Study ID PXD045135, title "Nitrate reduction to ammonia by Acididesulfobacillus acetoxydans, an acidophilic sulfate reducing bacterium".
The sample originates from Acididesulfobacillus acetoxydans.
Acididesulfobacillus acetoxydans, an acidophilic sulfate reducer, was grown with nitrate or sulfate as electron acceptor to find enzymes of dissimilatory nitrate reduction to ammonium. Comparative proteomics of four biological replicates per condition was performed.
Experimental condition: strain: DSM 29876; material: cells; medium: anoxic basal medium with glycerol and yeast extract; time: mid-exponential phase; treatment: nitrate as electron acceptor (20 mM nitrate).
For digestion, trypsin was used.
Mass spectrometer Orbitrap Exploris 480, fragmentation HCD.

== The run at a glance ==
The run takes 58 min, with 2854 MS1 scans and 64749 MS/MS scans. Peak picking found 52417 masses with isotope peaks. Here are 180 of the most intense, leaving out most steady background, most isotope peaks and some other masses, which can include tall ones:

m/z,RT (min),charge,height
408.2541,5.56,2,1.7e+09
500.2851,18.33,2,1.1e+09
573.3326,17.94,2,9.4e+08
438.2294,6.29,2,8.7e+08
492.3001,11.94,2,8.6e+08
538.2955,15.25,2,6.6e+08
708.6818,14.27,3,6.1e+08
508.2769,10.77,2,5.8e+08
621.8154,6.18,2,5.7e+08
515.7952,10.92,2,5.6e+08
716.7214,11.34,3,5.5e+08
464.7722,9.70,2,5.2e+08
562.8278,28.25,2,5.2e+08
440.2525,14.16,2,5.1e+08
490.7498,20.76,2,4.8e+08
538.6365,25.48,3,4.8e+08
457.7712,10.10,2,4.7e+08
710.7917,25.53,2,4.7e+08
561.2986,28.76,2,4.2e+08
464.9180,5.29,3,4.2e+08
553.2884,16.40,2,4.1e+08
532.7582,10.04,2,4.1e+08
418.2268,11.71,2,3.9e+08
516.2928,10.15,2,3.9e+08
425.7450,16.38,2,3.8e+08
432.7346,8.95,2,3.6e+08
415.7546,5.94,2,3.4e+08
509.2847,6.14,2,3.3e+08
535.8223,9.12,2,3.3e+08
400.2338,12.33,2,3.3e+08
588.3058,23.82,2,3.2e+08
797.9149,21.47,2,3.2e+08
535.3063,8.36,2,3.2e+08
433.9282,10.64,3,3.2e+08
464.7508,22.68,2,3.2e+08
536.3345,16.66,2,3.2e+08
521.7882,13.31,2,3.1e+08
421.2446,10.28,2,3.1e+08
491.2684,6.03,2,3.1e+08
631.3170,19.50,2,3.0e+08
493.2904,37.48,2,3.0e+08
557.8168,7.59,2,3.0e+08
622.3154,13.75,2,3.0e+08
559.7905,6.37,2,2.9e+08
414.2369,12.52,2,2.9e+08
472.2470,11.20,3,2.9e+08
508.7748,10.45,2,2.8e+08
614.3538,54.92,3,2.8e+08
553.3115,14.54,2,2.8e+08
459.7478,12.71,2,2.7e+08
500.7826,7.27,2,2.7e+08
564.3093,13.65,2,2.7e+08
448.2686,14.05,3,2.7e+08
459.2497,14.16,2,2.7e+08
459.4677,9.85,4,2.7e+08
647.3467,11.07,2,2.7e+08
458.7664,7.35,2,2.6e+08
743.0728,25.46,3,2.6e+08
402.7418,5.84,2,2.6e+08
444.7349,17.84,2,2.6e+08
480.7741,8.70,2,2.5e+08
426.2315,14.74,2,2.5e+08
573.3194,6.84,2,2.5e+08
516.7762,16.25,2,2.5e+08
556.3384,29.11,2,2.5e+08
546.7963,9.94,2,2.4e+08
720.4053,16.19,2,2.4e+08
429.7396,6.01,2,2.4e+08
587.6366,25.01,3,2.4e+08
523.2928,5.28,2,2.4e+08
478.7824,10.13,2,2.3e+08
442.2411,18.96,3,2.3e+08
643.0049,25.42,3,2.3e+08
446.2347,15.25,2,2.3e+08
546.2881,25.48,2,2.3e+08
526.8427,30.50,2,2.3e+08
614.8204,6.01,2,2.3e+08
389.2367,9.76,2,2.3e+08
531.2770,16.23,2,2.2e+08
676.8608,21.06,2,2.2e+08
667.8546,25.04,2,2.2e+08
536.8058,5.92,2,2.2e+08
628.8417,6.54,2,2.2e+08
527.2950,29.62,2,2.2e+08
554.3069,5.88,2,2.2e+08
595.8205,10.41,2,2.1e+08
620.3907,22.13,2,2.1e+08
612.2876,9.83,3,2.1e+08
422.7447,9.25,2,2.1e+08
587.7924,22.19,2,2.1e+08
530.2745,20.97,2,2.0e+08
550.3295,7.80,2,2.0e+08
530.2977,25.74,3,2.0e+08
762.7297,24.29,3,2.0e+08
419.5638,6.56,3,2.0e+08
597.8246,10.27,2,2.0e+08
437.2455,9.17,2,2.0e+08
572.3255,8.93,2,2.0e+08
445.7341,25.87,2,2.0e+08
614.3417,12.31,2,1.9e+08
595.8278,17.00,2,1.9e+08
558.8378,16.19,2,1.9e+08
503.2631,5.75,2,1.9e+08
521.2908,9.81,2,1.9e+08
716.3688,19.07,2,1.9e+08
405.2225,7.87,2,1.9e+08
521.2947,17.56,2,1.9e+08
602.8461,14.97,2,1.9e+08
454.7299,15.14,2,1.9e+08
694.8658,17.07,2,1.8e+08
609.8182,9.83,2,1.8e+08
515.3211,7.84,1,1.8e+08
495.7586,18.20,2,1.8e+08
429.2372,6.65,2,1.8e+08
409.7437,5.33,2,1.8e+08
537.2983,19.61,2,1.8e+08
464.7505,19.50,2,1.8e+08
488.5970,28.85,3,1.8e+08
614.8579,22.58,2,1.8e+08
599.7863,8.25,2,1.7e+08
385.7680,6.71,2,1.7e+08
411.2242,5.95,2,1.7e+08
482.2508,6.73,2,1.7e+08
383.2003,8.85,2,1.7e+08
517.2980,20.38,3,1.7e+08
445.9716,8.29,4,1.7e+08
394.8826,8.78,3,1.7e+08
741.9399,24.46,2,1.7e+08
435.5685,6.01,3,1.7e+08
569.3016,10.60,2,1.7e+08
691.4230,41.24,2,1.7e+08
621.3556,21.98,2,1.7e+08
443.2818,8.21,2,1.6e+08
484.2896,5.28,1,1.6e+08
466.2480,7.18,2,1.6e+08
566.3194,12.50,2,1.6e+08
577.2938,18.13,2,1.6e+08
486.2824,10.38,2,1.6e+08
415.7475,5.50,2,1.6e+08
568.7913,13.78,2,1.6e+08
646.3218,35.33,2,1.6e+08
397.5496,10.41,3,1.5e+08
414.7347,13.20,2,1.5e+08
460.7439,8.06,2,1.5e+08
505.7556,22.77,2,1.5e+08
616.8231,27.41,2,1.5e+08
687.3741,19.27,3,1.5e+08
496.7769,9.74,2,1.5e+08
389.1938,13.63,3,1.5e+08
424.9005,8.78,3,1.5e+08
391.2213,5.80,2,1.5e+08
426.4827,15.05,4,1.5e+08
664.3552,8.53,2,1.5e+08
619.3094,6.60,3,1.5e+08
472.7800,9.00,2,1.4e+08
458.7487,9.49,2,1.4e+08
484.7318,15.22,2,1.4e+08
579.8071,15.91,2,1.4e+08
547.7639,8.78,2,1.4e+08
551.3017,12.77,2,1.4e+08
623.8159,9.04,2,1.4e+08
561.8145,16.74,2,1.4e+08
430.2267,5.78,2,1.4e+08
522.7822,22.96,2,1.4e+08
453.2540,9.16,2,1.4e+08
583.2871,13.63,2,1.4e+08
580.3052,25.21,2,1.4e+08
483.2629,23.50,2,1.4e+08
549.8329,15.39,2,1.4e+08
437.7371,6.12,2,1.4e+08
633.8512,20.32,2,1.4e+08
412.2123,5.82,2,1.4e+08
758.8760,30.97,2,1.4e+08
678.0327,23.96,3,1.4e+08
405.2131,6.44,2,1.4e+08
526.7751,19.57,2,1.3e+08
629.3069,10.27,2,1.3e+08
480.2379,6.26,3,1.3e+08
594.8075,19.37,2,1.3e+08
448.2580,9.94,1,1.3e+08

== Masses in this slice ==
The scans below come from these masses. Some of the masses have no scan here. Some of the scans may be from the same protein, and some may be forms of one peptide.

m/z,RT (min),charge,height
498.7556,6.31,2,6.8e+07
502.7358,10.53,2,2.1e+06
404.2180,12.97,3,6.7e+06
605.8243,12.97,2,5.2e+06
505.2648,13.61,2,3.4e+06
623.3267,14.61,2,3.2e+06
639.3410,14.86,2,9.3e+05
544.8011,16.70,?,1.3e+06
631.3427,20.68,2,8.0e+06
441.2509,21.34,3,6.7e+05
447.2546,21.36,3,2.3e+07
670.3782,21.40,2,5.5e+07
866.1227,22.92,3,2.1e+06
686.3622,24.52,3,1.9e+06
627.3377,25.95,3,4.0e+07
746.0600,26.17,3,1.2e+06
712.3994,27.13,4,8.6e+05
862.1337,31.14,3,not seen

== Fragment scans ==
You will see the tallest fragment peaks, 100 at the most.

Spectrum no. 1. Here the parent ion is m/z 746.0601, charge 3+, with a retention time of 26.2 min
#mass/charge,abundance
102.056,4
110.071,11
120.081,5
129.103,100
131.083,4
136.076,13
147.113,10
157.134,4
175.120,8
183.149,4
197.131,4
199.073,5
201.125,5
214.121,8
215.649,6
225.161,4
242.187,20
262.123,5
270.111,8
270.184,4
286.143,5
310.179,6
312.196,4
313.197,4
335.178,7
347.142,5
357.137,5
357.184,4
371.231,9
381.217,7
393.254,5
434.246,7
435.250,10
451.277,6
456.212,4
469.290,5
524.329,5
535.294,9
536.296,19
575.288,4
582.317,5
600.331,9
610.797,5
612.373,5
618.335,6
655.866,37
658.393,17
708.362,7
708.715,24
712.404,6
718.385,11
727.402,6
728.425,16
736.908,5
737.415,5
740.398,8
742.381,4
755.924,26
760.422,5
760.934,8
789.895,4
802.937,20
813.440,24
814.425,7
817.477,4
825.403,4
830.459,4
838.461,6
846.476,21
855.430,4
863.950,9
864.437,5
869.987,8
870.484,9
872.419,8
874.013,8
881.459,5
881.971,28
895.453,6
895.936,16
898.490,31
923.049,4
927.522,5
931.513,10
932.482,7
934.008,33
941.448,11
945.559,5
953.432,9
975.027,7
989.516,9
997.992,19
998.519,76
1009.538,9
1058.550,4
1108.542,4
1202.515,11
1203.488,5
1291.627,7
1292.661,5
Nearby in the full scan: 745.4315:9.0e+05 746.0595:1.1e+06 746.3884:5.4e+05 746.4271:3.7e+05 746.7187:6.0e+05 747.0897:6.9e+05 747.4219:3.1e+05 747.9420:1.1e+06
Leading candidate: LKLSSEYYDKALDETVAYK - probable
Peak labels: immonium E = 102.056, y1-18 = 129.103, immonium Y = 136.076, y1 = 147.113, b2-17 = 225.161, b2 = 242.187, y2 = 310.179, y3 = 381.217, y12^2+ = 708.362, y13^2+ = 789.895, y7 = 825.403, y16^2+ = 941.448, y17^2+ = 997.992, y9 = 1009.538

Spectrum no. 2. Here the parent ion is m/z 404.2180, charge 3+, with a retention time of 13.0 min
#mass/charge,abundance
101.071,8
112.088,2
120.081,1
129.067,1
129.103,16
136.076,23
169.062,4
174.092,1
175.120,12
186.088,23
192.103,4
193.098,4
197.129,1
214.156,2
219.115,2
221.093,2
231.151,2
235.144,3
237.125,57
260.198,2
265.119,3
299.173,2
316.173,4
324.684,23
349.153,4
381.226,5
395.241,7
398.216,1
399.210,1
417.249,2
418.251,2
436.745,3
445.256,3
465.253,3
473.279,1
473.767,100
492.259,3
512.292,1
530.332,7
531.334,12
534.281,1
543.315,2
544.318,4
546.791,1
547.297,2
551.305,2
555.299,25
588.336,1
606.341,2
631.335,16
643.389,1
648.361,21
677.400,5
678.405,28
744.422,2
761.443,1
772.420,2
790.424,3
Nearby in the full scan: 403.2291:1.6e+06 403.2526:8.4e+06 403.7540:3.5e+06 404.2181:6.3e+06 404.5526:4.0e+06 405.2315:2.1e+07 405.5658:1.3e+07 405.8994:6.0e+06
Leading candidate: TYGQIPGYRR - secure
Peak labels: immonium Q = 101.071, immonium R-17 = 112.088, immonium Y = 136.076, y1 = 175.120, internal GQ = 186.088, internal YG-28 = 193.098, internal YG = 221.093, a2 = 237.125, b2 = 265.119, internal GQI = 299.173, y5-17^2+ = 316.173, y5^2+ = 324.684, internal YGQ = 349.153, y6^2+ = 381.226, precursor-18^3+ = 398.216, y7-17^2+ = 436.745, y7^2+ = 445.256, y8-17^2+ = 465.253, y8^2+ = 473.767, y4-17 = 534.281, y9-17^2+ = 546.791, y4 = 551.305, y9^2+ = 555.299, y5-17 = 631.335, y5 = 648.361, y6-17 = 744.422, y6 = 761.443

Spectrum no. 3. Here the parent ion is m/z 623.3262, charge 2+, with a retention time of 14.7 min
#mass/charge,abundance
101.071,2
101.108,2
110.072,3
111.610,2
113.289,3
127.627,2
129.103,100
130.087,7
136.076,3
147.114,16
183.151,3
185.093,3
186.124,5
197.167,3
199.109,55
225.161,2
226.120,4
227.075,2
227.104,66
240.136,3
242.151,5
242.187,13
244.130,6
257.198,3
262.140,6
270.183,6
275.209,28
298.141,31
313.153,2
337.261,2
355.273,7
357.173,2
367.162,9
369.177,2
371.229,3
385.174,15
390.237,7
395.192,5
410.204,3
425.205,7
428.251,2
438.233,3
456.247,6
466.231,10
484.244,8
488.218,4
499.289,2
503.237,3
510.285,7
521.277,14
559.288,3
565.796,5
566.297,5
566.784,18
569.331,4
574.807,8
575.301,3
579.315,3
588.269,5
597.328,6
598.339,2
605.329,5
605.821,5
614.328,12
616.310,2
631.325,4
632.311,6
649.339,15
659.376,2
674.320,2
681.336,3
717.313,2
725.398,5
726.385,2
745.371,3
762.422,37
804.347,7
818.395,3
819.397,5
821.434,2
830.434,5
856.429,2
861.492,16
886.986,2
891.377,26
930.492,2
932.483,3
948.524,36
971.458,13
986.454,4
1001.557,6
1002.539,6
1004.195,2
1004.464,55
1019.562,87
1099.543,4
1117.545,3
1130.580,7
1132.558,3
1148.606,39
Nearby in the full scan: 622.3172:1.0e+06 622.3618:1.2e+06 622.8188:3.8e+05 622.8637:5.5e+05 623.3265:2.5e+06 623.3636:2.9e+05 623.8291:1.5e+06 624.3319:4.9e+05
Leading candidate: LKLSSEYYDK - secure
Peak labels: immonium K = 101.108, y1-18 = 129.103, y1-17 = 130.087, immonium Y = 136.076, y1 = 147.114, b2-17 = 225.161, b2 = 242.187, y2-18 = 244.130, y2 = 262.140, b3-18 = 337.261, b3 = 355.273, y3 = 425.205, b8-17^2+ = 484.244, y9^2+ = 566.784, y4 = 588.269, y5 = 717.313, y6 = 804.347, y7 = 891.377, y8-18 = 986.454, y8 = 1004.464, b9 = 1099.543, y9 = 1132.558

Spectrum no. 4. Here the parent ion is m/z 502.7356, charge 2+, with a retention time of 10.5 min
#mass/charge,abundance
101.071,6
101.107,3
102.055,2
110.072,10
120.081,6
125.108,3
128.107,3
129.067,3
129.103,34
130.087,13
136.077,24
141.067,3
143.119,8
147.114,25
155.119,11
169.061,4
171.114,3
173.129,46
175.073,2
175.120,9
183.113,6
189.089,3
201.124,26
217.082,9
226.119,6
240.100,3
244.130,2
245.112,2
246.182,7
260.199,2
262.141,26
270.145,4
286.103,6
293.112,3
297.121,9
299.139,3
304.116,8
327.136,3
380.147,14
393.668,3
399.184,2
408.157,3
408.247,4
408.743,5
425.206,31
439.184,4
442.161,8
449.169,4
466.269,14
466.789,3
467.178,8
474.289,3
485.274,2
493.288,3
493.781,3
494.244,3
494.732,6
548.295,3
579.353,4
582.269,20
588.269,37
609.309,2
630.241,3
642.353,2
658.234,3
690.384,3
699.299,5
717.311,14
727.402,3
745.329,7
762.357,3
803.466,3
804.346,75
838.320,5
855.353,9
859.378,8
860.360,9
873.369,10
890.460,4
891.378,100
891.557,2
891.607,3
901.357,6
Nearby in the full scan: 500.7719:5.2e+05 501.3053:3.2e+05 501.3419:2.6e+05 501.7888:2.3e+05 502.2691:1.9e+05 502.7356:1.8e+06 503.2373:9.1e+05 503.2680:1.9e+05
Compared with scan 3, this peptide measures about 241.18 Da lighter. The peaks in common include that scan's y1, y2, y3, y4, y5, y6 and y7.
Leading candidate: LSSEYYDK - secure
Peak labels: immonium K = 101.107, immonium E = 102.055, y1-18 = 129.103, y1-17 = 130.087, immonium Y = 136.077, y1 = 147.114, a2 = 173.129, internal SS = 175.073, b2-18 = 183.113, internal SE-28 = 189.089, b2 = 201.124, internal SE = 217.082, y2-18 = 244.130, y2-17 = 245.112, y2 = 262.141, b3-18 = 270.145, internal SSE-18 = 286.103, internal EY = 293.112, internal YY-28 = 299.139, internal SSE = 304.116, internal YY = 327.136, internal SEY = 380.147, y6-18^2+ = 393.668, y3 = 425.206, internal YYD = 442.161, internal SSEY = 467.178, y4 = 588.269, y5-18 = 699.299, y5 = 717.311, y6 = 804.346, y7-18 = 873.369, y7 = 891.378

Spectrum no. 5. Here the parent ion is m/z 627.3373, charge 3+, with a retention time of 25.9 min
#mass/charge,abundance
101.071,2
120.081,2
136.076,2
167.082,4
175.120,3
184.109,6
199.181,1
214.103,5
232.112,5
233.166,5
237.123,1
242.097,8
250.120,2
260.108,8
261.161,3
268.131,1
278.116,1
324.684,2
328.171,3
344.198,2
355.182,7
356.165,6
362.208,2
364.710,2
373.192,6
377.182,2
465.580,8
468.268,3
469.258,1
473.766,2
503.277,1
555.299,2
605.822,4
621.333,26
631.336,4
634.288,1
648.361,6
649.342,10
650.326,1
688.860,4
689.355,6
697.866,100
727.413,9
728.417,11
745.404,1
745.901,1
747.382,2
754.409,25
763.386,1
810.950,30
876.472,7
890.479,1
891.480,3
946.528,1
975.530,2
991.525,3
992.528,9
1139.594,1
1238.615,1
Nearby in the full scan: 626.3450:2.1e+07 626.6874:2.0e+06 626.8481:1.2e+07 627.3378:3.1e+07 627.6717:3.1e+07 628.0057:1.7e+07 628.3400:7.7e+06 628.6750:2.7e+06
Relative to scan 2, the neutral mass is about 669.36 Da heavier. Shared peaks include scan 2's y1, y5, y5^2+, y8^2+ and y9^2+.
Leading candidate: QMILPSTYGQIPGYRR - secure
Peak labels: a1 = 101.071, immonium Y = 136.076, y1 = 175.120, a2 = 232.112, b2-18 = 242.097, b2 = 260.108, y5^2+ = 324.684, b3-18 = 355.182, b3-17 = 356.165, b3 = 373.192, b4-18 = 468.268, y8^2+ = 473.766, y13^3+ = 503.277, y9^2+ = 555.299, y10^2+ = 605.822, precursor-18^3+ = 621.333, y5-17 = 631.336, internal PSTYGQ = 634.288, y5 = 648.361, y11^2+ = 649.342, y12-18^2+ = 688.860, y12-17^2+ = 689.355, y12^2+ = 697.866, y13-18^2+ = 745.404, y13-17^2+ = 745.901, y13^2+ = 754.409, y14^2+ = 810.950, y15^2+ = 876.472, y8 = 946.528
Probable second peptide in the scan: IFTYPVADAVR, charge 2, m/z 626.34; its peaks: b2 = 261.161, b3 = 362.208, y7 = 727.413, y8 = 890.479, y9 = 991.525

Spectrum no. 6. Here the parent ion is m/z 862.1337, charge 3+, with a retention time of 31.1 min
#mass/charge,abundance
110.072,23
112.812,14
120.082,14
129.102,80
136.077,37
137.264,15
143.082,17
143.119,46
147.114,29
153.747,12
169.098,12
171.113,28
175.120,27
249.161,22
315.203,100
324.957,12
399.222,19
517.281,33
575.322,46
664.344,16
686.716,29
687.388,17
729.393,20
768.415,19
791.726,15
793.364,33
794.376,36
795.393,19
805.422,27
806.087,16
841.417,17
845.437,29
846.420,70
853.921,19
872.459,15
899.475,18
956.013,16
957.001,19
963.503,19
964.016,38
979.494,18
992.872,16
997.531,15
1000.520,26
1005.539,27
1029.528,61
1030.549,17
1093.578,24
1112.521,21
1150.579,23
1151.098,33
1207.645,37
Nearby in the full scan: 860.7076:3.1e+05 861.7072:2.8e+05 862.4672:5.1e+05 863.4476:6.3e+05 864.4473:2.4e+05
Leading candidate: AVLDKMEAQ[+0.9840]LRPVETPMVPYPAK - favoured
Peak labels: y1-18 = 129.102, immonium Y = 136.077, a2 = 143.119, y1 = 147.114, internal PA = 169.098, b2 = 171.113, y3 = 315.203, b4 = 399.222, y5 = 575.322, y7 = 805.422, b8-17 = 841.417, y16^2+ = 899.475, y17^2+ = 964.016, b18^2+ = 1005.539, y18^2+ = 1029.528, y19^2+ = 1093.578, y20^2+ = 1151.098, y21^2+ = 1207.645

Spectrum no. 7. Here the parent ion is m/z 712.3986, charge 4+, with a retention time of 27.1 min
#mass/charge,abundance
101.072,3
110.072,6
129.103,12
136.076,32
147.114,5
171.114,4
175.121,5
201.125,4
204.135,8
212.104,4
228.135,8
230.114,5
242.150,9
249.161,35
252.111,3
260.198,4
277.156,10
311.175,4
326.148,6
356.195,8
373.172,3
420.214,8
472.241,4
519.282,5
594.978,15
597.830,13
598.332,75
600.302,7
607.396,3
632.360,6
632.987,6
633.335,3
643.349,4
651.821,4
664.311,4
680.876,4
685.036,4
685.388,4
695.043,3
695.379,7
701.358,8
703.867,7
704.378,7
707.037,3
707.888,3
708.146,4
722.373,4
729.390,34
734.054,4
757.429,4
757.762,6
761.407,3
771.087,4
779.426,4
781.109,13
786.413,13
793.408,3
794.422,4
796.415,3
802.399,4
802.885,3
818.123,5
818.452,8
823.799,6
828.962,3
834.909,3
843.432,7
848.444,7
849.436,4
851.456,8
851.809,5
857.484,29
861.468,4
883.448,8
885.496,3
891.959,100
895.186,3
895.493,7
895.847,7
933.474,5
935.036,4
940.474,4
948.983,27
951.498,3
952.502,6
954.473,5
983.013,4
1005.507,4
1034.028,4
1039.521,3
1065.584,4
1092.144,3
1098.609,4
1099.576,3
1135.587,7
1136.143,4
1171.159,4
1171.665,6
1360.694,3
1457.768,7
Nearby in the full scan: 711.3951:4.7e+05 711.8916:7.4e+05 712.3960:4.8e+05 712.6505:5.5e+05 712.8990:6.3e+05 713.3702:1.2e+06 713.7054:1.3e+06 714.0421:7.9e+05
Leading candidate: YITQASGEKLVVHQLSRDDVPHLLK - probable
Peak labels: immonium Q = 101.072, immonium H = 110.072, y1-18 = 129.103, immonium Y = 136.076, y1 = 147.114, a2 = 249.161, y2 = 260.198, b2 = 277.156, y5 = 607.396, precursor-18^4+ = 707.888, precursor-17^4+ = 708.146, y20^3+ = 757.429, y20^3+ M+1 = 757.762, y13^2+ = 779.426, y21^3+ = 781.109, y22^3+ = 823.799, y14^2+ = 828.962, y23^3+ = 857.484, y16^2+ = 935.036, y21^2+ = 1171.159, y21^2+ M+1 = 1171.665
Probable second peptide in the scan: AGLNPNNPPKTWSELVTDGK, charge 3, m/z 713.37; its peaks: y2 = 204.135, b3 = 242.150, b4 = 356.195, y4 = 420.214, y5 = 519.282, y7 = 761.407, y8 = 848.444, y13 = 1457.768

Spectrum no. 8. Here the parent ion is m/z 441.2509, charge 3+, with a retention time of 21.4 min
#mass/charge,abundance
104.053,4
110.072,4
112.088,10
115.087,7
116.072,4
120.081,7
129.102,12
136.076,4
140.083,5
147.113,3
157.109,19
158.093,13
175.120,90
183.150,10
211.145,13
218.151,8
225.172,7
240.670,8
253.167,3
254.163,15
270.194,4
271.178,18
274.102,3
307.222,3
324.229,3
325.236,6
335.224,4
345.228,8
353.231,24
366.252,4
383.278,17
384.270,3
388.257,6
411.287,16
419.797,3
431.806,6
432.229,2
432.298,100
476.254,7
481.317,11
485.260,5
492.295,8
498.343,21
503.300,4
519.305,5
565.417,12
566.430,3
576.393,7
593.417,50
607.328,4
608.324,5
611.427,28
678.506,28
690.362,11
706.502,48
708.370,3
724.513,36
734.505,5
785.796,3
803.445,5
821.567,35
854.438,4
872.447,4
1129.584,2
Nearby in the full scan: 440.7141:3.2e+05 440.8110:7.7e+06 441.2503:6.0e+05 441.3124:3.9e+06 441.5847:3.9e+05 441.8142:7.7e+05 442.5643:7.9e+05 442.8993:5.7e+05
Leading candidate: RPVPE[-18.0106]ELMAVAK - outside chance; else RPVPEE[-18.0106]LMAVAK - outside chance
The peaks do not settle the modification site.
Peak labels, assuming the first: immonium M = 104.053, immonium R-17 = 112.088, y1-18 = 129.102, y1 = 147.113, y2 = 218.151, b2 = 254.163, a3 = 325.236, b3-18 = 335.224, b3 = 353.231, y4 = 388.257, y9-18^2+ = 476.254, y9^2+ = 485.260, b6 = 690.362, b7 = 803.445

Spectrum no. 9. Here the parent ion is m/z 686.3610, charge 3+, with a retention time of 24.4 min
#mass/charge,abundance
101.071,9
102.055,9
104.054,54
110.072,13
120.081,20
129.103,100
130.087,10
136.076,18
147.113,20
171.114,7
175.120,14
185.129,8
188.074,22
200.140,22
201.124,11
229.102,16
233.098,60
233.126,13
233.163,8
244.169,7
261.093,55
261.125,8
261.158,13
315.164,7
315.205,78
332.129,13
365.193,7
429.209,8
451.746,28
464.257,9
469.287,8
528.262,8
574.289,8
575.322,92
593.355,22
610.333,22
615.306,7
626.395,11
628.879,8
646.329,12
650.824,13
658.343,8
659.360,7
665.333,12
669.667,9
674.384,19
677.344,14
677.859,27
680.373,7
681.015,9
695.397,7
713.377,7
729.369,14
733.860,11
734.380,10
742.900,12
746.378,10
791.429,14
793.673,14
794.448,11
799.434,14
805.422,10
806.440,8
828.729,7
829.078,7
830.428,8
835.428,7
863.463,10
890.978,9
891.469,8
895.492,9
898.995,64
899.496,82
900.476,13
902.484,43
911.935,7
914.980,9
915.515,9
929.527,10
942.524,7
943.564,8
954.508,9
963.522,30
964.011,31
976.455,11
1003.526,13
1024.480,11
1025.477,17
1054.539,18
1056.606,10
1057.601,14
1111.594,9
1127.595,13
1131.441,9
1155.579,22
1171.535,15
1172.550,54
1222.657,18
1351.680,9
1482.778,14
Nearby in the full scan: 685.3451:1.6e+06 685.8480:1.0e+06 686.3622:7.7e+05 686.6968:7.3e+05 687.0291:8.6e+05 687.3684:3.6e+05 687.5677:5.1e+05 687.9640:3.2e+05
Leading candidate: MEAQLRPVETPMVPYPAK - secure
Peak labels: immonium Q = 101.071, immonium E = 102.055, immonium M = 104.054, y1-18 = 129.103, y1-17 = 130.087, immonium Y = 136.076, y1 = 147.113, y2-18 = 200.140, y2-17 = 201.124, internal PM = 229.102, a2 = 233.098, b2 = 261.093, internal PY = 261.125, y3 = 315.205, b3 = 332.129, b6^2+ = 365.193, y8^2+ = 451.746, internal AQLR = 469.287, y5 = 575.322, y6 = 674.384, b6 = 729.369, y13-17^2+ = 734.380, y13^2+ = 742.900, y14^2+ = 799.434, y7 = 805.422, y15^2+ = 863.463, y16^2+ = 898.995, y16^2+ M+1 = 899.496, y8 = 902.484, b16-17^2+ = 911.935, y17-18^2+ = 954.508, y17^2+ = 963.522, y9 = 1003.526, b9 = 1054.539, a10 = 1127.595, b10 = 1155.579

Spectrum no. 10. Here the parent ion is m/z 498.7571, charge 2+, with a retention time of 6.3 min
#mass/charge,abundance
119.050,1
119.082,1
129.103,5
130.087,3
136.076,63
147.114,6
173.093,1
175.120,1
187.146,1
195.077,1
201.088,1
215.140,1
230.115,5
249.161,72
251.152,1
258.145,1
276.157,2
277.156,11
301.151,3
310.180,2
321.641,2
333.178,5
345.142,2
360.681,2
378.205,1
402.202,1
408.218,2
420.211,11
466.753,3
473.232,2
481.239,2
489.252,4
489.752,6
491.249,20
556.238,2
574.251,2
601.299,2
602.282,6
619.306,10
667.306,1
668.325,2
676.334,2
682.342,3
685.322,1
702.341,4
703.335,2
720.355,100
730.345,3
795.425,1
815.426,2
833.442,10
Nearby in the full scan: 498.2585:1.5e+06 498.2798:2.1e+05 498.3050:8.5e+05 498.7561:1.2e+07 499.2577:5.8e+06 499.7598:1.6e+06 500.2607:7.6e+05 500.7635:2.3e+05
Leading candidate: YITQASGEK - secure
Peak labels: y1-18 = 129.103, y1-17 = 130.087, immonium Y = 136.076, y1 = 147.114, internal IT-28 = 187.146, internal IT = 215.140, internal TQ = 230.115, a2 = 249.161, y2-18 = 258.145, y2 = 276.157, b2 = 277.156, y6-18^2+ = 301.151, y3 = 333.178, internal ASGE = 345.142, y7^2+ = 360.681, b3 = 378.205, y4-18 = 402.202, y8-18^2+ = 408.218, y4 = 420.211, precursor-18^2+ = 489.752, y5 = 491.249, y6-18 = 601.299, y6-17 = 602.282, y6 = 619.306, y7-18 = 702.341, y7 = 720.355, y8-18 = 815.426, y8 = 833.442

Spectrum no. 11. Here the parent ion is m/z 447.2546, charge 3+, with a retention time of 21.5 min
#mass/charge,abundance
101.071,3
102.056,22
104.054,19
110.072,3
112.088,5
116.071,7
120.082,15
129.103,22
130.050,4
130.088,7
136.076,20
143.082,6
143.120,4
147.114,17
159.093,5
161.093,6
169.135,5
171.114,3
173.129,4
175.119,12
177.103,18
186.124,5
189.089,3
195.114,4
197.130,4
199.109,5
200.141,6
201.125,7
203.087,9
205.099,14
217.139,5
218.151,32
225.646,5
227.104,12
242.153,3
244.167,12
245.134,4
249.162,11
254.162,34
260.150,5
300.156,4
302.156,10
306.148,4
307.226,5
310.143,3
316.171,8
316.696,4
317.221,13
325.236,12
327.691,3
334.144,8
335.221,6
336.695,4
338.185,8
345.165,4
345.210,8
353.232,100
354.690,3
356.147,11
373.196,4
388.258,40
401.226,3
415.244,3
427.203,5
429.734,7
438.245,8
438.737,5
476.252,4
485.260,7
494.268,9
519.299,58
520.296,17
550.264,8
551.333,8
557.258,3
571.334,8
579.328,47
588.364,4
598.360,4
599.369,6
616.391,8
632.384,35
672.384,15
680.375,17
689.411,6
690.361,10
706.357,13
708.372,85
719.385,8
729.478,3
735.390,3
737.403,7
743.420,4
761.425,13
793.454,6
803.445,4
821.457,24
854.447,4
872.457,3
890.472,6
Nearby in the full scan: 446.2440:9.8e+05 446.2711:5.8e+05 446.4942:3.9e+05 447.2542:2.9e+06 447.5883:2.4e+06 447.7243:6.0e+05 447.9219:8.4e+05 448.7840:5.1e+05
Leading candidate: RPVPEELMAVAK - secure
Peak labels: immonium E = 102.056, immonium M = 104.054, immonium R-17 = 112.088, y1-18 = 129.103, y1-17 = 130.088, internal AV-28 = 143.120, y1 = 147.114, internal PV-28 = 169.135, internal AV = 171.114, internal PV = 197.130, internal PE-28 = 199.109, y2-18 = 200.141, y2-17 = 201.125, internal MA = 203.087, internal LM-28 = 217.139, y2 = 218.151, b4^2+ = 225.646, internal PE = 227.104, internal AVA = 242.153, internal LM = 245.134, b2 = 254.162, y5^2+ = 260.150, internal MAV = 302.156, internal LMA = 316.171, y6^2+ = 316.696, y3 = 317.221, a3 = 325.236, b3-18 = 335.221, b3 = 353.232, b6^2+ = 354.690, internal PEE = 356.147, internal MAVA = 373.196, y4 = 388.258, y9-18^2+ = 485.260, y9^2+ = 494.268, y5 = 519.299, a5 = 551.333, b5 = 579.328, y6 = 632.384, a6 = 680.375, b6-18 = 690.361, b6 = 708.372, y7-18 = 743.420, y7 = 761.425, b7-18 = 803.445, b7 = 821.457, y8-18 = 872.457, y8 = 890.472

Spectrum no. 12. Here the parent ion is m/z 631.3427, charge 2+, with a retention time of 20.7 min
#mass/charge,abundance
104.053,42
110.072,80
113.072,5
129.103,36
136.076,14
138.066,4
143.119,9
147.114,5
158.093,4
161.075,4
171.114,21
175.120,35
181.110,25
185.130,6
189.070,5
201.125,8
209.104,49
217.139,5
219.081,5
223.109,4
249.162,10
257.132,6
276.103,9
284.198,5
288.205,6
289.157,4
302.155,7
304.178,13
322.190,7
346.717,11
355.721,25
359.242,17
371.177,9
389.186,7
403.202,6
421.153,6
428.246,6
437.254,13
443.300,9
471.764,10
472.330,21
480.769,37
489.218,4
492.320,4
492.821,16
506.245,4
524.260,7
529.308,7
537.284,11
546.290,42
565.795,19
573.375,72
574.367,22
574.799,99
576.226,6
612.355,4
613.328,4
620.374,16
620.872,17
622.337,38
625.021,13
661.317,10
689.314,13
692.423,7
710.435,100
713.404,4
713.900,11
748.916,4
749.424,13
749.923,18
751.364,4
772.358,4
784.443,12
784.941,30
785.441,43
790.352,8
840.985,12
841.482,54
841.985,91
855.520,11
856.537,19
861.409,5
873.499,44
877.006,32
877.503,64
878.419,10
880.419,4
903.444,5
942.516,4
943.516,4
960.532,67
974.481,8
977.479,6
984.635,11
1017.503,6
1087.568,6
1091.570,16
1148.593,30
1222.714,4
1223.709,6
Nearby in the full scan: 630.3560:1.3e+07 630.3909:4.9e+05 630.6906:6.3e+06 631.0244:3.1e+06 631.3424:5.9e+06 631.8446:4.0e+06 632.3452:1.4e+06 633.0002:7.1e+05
Leading candidate: IGMSYHTLAIR - secure
Peak labels: immonium M = 104.053, immonium H = 110.072, immonium Y = 136.076, a2 = 143.119, y1-17 = 158.093, internal GM-28 = 161.075, b2 = 171.114, y1 = 175.120, internal LA = 185.130, internal GM = 189.070, internal MS = 219.081, internal GMS = 276.103, y2 = 288.205, b3 = 302.155, y6-18^2+ = 346.717, y6^2+ = 355.721, y3 = 359.242, b4-18 = 371.177, b4 = 389.186, y7-18^2+ = 428.246, y7^2+ = 437.254, y8-18^2+ = 471.764, y4 = 472.330, y8^2+ = 480.769, y9-18^2+ = 537.284, y9^2+ = 546.290, y10-18^2+ = 565.795, y5 = 573.375, y10^2+ = 574.799, precursor-18^2+ = 622.337, a6 = 661.317, b6 = 689.314, y6-18 = 692.423, y6 = 710.435, b7 = 790.352, y7 = 873.499, b8 = 903.444, y8-18 = 942.516, y8-18 M+1 = 943.516, y8 = 960.532, b9 = 974.481, b10 = 1087.568, y9 = 1091.570, y10 = 1148.593

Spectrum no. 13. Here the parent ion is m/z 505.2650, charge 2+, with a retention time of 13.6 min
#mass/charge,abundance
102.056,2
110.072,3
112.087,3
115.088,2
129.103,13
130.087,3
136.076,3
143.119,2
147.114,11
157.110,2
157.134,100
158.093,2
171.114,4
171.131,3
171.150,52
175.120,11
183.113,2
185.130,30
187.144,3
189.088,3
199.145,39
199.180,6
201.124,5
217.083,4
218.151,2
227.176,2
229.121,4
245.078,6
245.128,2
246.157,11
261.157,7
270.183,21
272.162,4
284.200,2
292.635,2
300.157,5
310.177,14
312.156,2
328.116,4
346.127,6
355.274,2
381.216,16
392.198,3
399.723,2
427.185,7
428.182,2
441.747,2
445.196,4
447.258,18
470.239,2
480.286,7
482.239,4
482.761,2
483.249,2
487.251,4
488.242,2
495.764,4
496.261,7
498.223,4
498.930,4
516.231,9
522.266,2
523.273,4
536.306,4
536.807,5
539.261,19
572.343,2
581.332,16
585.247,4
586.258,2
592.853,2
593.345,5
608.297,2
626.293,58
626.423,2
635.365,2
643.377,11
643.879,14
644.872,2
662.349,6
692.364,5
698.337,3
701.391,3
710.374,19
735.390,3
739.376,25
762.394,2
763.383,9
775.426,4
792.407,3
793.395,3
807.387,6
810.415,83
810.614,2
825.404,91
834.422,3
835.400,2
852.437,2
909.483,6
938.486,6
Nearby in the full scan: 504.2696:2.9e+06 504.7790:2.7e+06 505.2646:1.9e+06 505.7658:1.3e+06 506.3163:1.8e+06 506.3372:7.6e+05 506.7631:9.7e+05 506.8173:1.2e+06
Against scan 1, this peptide measures about 1226.64 Da lighter. Shared peaks include scan 1's y1, y2, y3 and y7.
Leading candidate: ALDETVAYK - secure
Peak labels: immonium E = 102.056, y1-18 = 129.103, y1-17 = 130.087, immonium Y = 136.076, y1 = 147.114, a2 = 157.134, b2 = 185.130, a3 = 272.162, b3 = 300.157, y2 = 310.177, internal DET-18 = 328.116, internal DET = 346.127, y3 = 381.216, internal DETV = 445.196, y4 = 480.286, precursor-18^2+ = 496.261, y5 = 581.332, y6-18 = 692.364, y6 = 710.374, y7-18 = 807.387, y7 = 825.404, y8 = 938.486
Probable second peptide in the scan: VVALSGGYSR, charge 2, m/z 504.78; its peaks: y1 = 175.120, b2 = 199.145, b3 = 270.183, y4 = 482.239, y5 = 539.261, y6 = 626.293, y7 = 739.376, y8 = 810.415, y9 = 909.483

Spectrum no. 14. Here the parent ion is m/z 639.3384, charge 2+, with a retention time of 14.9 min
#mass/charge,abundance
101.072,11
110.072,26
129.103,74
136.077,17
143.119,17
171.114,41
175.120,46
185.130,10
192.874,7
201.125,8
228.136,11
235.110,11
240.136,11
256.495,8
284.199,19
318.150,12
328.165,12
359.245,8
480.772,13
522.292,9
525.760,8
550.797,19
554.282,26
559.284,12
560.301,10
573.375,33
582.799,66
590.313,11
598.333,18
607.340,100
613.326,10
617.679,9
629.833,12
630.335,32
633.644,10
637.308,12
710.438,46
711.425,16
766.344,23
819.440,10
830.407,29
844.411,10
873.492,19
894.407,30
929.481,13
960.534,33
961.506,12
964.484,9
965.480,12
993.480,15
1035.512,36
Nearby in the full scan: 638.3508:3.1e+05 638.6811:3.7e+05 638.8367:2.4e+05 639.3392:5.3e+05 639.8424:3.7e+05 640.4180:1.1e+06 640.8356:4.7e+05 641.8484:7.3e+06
Compared with scan 12, the neutral mass is about 15.99 Da heavier. Shared peaks include scan 12's b2, y1, y3, y5, y6, y7, y8 and y8^2+. Shifted by that mass, divided by the ion's charge: scan 12's b3 to 318.150, y9^2+ to 554.282, y10^2+ to 582.799.
Leading candidate: IGM[+15.9949]SYHTLAIR - secure
Peak labels: immonium H = 110.072, immonium Y = 136.077, a2 = 143.119, b2 = 171.114, y1 = 175.120, internal LA = 185.130, b3 = 318.150, y3 = 359.245, y8^2+ = 480.772, y9-64^2+ = 522.292, y10-64^2+ = 550.797, y9^2+ = 554.282, y5 = 573.375, y10^2+ = 582.799, precursor-64^2+ = 607.340, precursor-18^2+ = 630.335, y6 = 710.438, y7 = 873.492, y8 = 960.534

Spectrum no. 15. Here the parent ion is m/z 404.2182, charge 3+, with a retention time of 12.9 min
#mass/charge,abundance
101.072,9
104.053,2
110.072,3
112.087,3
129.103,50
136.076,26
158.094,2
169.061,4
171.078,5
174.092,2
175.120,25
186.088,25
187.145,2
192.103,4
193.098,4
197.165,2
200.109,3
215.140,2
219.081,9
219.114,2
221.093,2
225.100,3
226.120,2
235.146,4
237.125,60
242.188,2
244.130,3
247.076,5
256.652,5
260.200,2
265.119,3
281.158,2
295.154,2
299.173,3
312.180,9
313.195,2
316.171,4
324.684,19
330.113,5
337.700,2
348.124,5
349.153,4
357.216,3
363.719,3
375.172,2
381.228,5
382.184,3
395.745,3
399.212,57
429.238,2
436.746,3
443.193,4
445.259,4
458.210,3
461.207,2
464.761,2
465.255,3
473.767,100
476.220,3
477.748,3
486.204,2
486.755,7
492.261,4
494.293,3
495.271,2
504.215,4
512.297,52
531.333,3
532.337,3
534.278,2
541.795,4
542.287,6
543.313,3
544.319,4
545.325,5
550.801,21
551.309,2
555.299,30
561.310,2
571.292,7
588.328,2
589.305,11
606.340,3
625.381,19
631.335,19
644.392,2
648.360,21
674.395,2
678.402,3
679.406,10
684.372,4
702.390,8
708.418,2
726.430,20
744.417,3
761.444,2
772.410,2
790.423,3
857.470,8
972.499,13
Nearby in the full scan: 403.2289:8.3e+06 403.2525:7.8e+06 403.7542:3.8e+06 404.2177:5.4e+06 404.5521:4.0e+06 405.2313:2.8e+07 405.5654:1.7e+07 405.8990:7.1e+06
The same precursor as scan 2 and at about the same time. Recurring here: scan 2's y4, y5, y5^2+, y6, y6^2+, y7^2+, y8^2+ and y9^2+.
Leading candidate: TYGQIPGYRR - secure
Peak labels: immonium Q = 101.072, immonium R-17 = 112.087, immonium Y = 136.076, y1-17 = 158.094, y1 = 175.120, a2 = 237.125, b2 = 265.119, internal GQI = 299.173, y5-17^2+ = 316.171, y5^2+ = 324.684, internal YGQ = 349.153, y6^2+ = 381.228, y7-17^2+ = 436.746, y7^2+ = 445.259, y8-17^2+ = 465.255, y8^2+ = 473.767, y3 = 494.293, y4-17 = 534.278, y4 = 551.309, y9^2+ = 555.299, y5-17 = 631.335, y5 = 648.360, y6-17 = 744.417, y6 = 761.444

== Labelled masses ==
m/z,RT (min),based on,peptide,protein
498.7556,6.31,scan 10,YITQASGEK,Uncharacterized protein (A0A8S0WXG5)
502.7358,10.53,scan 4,LSSEYYDK,Probable membrane transporter protein (A0A8S0Y4G5)
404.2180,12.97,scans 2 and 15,TYGQIPGYRR,Uncharacterized protein (A0A8S0WXG5)
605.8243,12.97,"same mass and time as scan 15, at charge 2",TYGQIPGYRR,Uncharacterized protein (A0A8S0WXG5)
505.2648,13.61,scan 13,ALDETVAYK,Probable membrane transporter protein (A0A8S0Y4G5)
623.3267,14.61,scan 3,LKLSSEYYDK,Probable membrane transporter protein (A0A8S0Y4G5)
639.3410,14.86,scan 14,IGM[+15.9949]SYHTLAIR,Uncharacterized protein (A0A8S0WXG5)
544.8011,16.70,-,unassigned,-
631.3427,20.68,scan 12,IGMSYHTLAIR,Uncharacterized protein (A0A8S0WXG5)
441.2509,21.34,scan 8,RPVPE[-18.0106]ELMAVAK (only a guess),"Uncharacterized protein (A0A8S0WXG5), if the peptide is right"
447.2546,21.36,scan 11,RPVPEELMAVAK,Uncharacterized protein (A0A8S0WXG5)
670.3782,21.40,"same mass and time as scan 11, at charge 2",RPVPEELMAVAK,Uncharacterized protein (A0A8S0WXG5)
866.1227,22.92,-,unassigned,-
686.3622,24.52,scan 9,MEAQLRPVETPMVPYPAK,Uncharacterized protein (A0A8S0WXG5)
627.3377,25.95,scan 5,QMILPSTYGQIPGYRR,Uncharacterized protein (A0A8S0WXG5)
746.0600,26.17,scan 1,LKLSSEYYDKALDETVAYK,Probable membrane transporter protein (A0A8S0Y4G5)
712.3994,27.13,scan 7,YITQASGEKLVVHQLSRDDVPHLLK,Uncharacterized protein (A0A8S0WXG5)
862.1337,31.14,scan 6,AVLDKMEAQ[+0.9840]LRPVETPMVPYPAK (uncertain),"Uncharacterized protein (A0A8S0WXG5), if the peptide is right"

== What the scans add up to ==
- Scans 1, 3, 4 and 13: 4 peptides of Probable membrane transporter protein (DEACI_0227, A0A8S0Y4G5). These scans cover residues 137-155 of its 277 residues.
- Scans 2, 5, 7, 9, 10, 11, 12, 14 and 15: 7 peptides of Uncharacterized protein (DEACI_1604, A0A8S0WXG5). These scans cover residues 7-49, 108-118 and 198-225 of its 227 residues. Scans 6 and 8 may belong here too.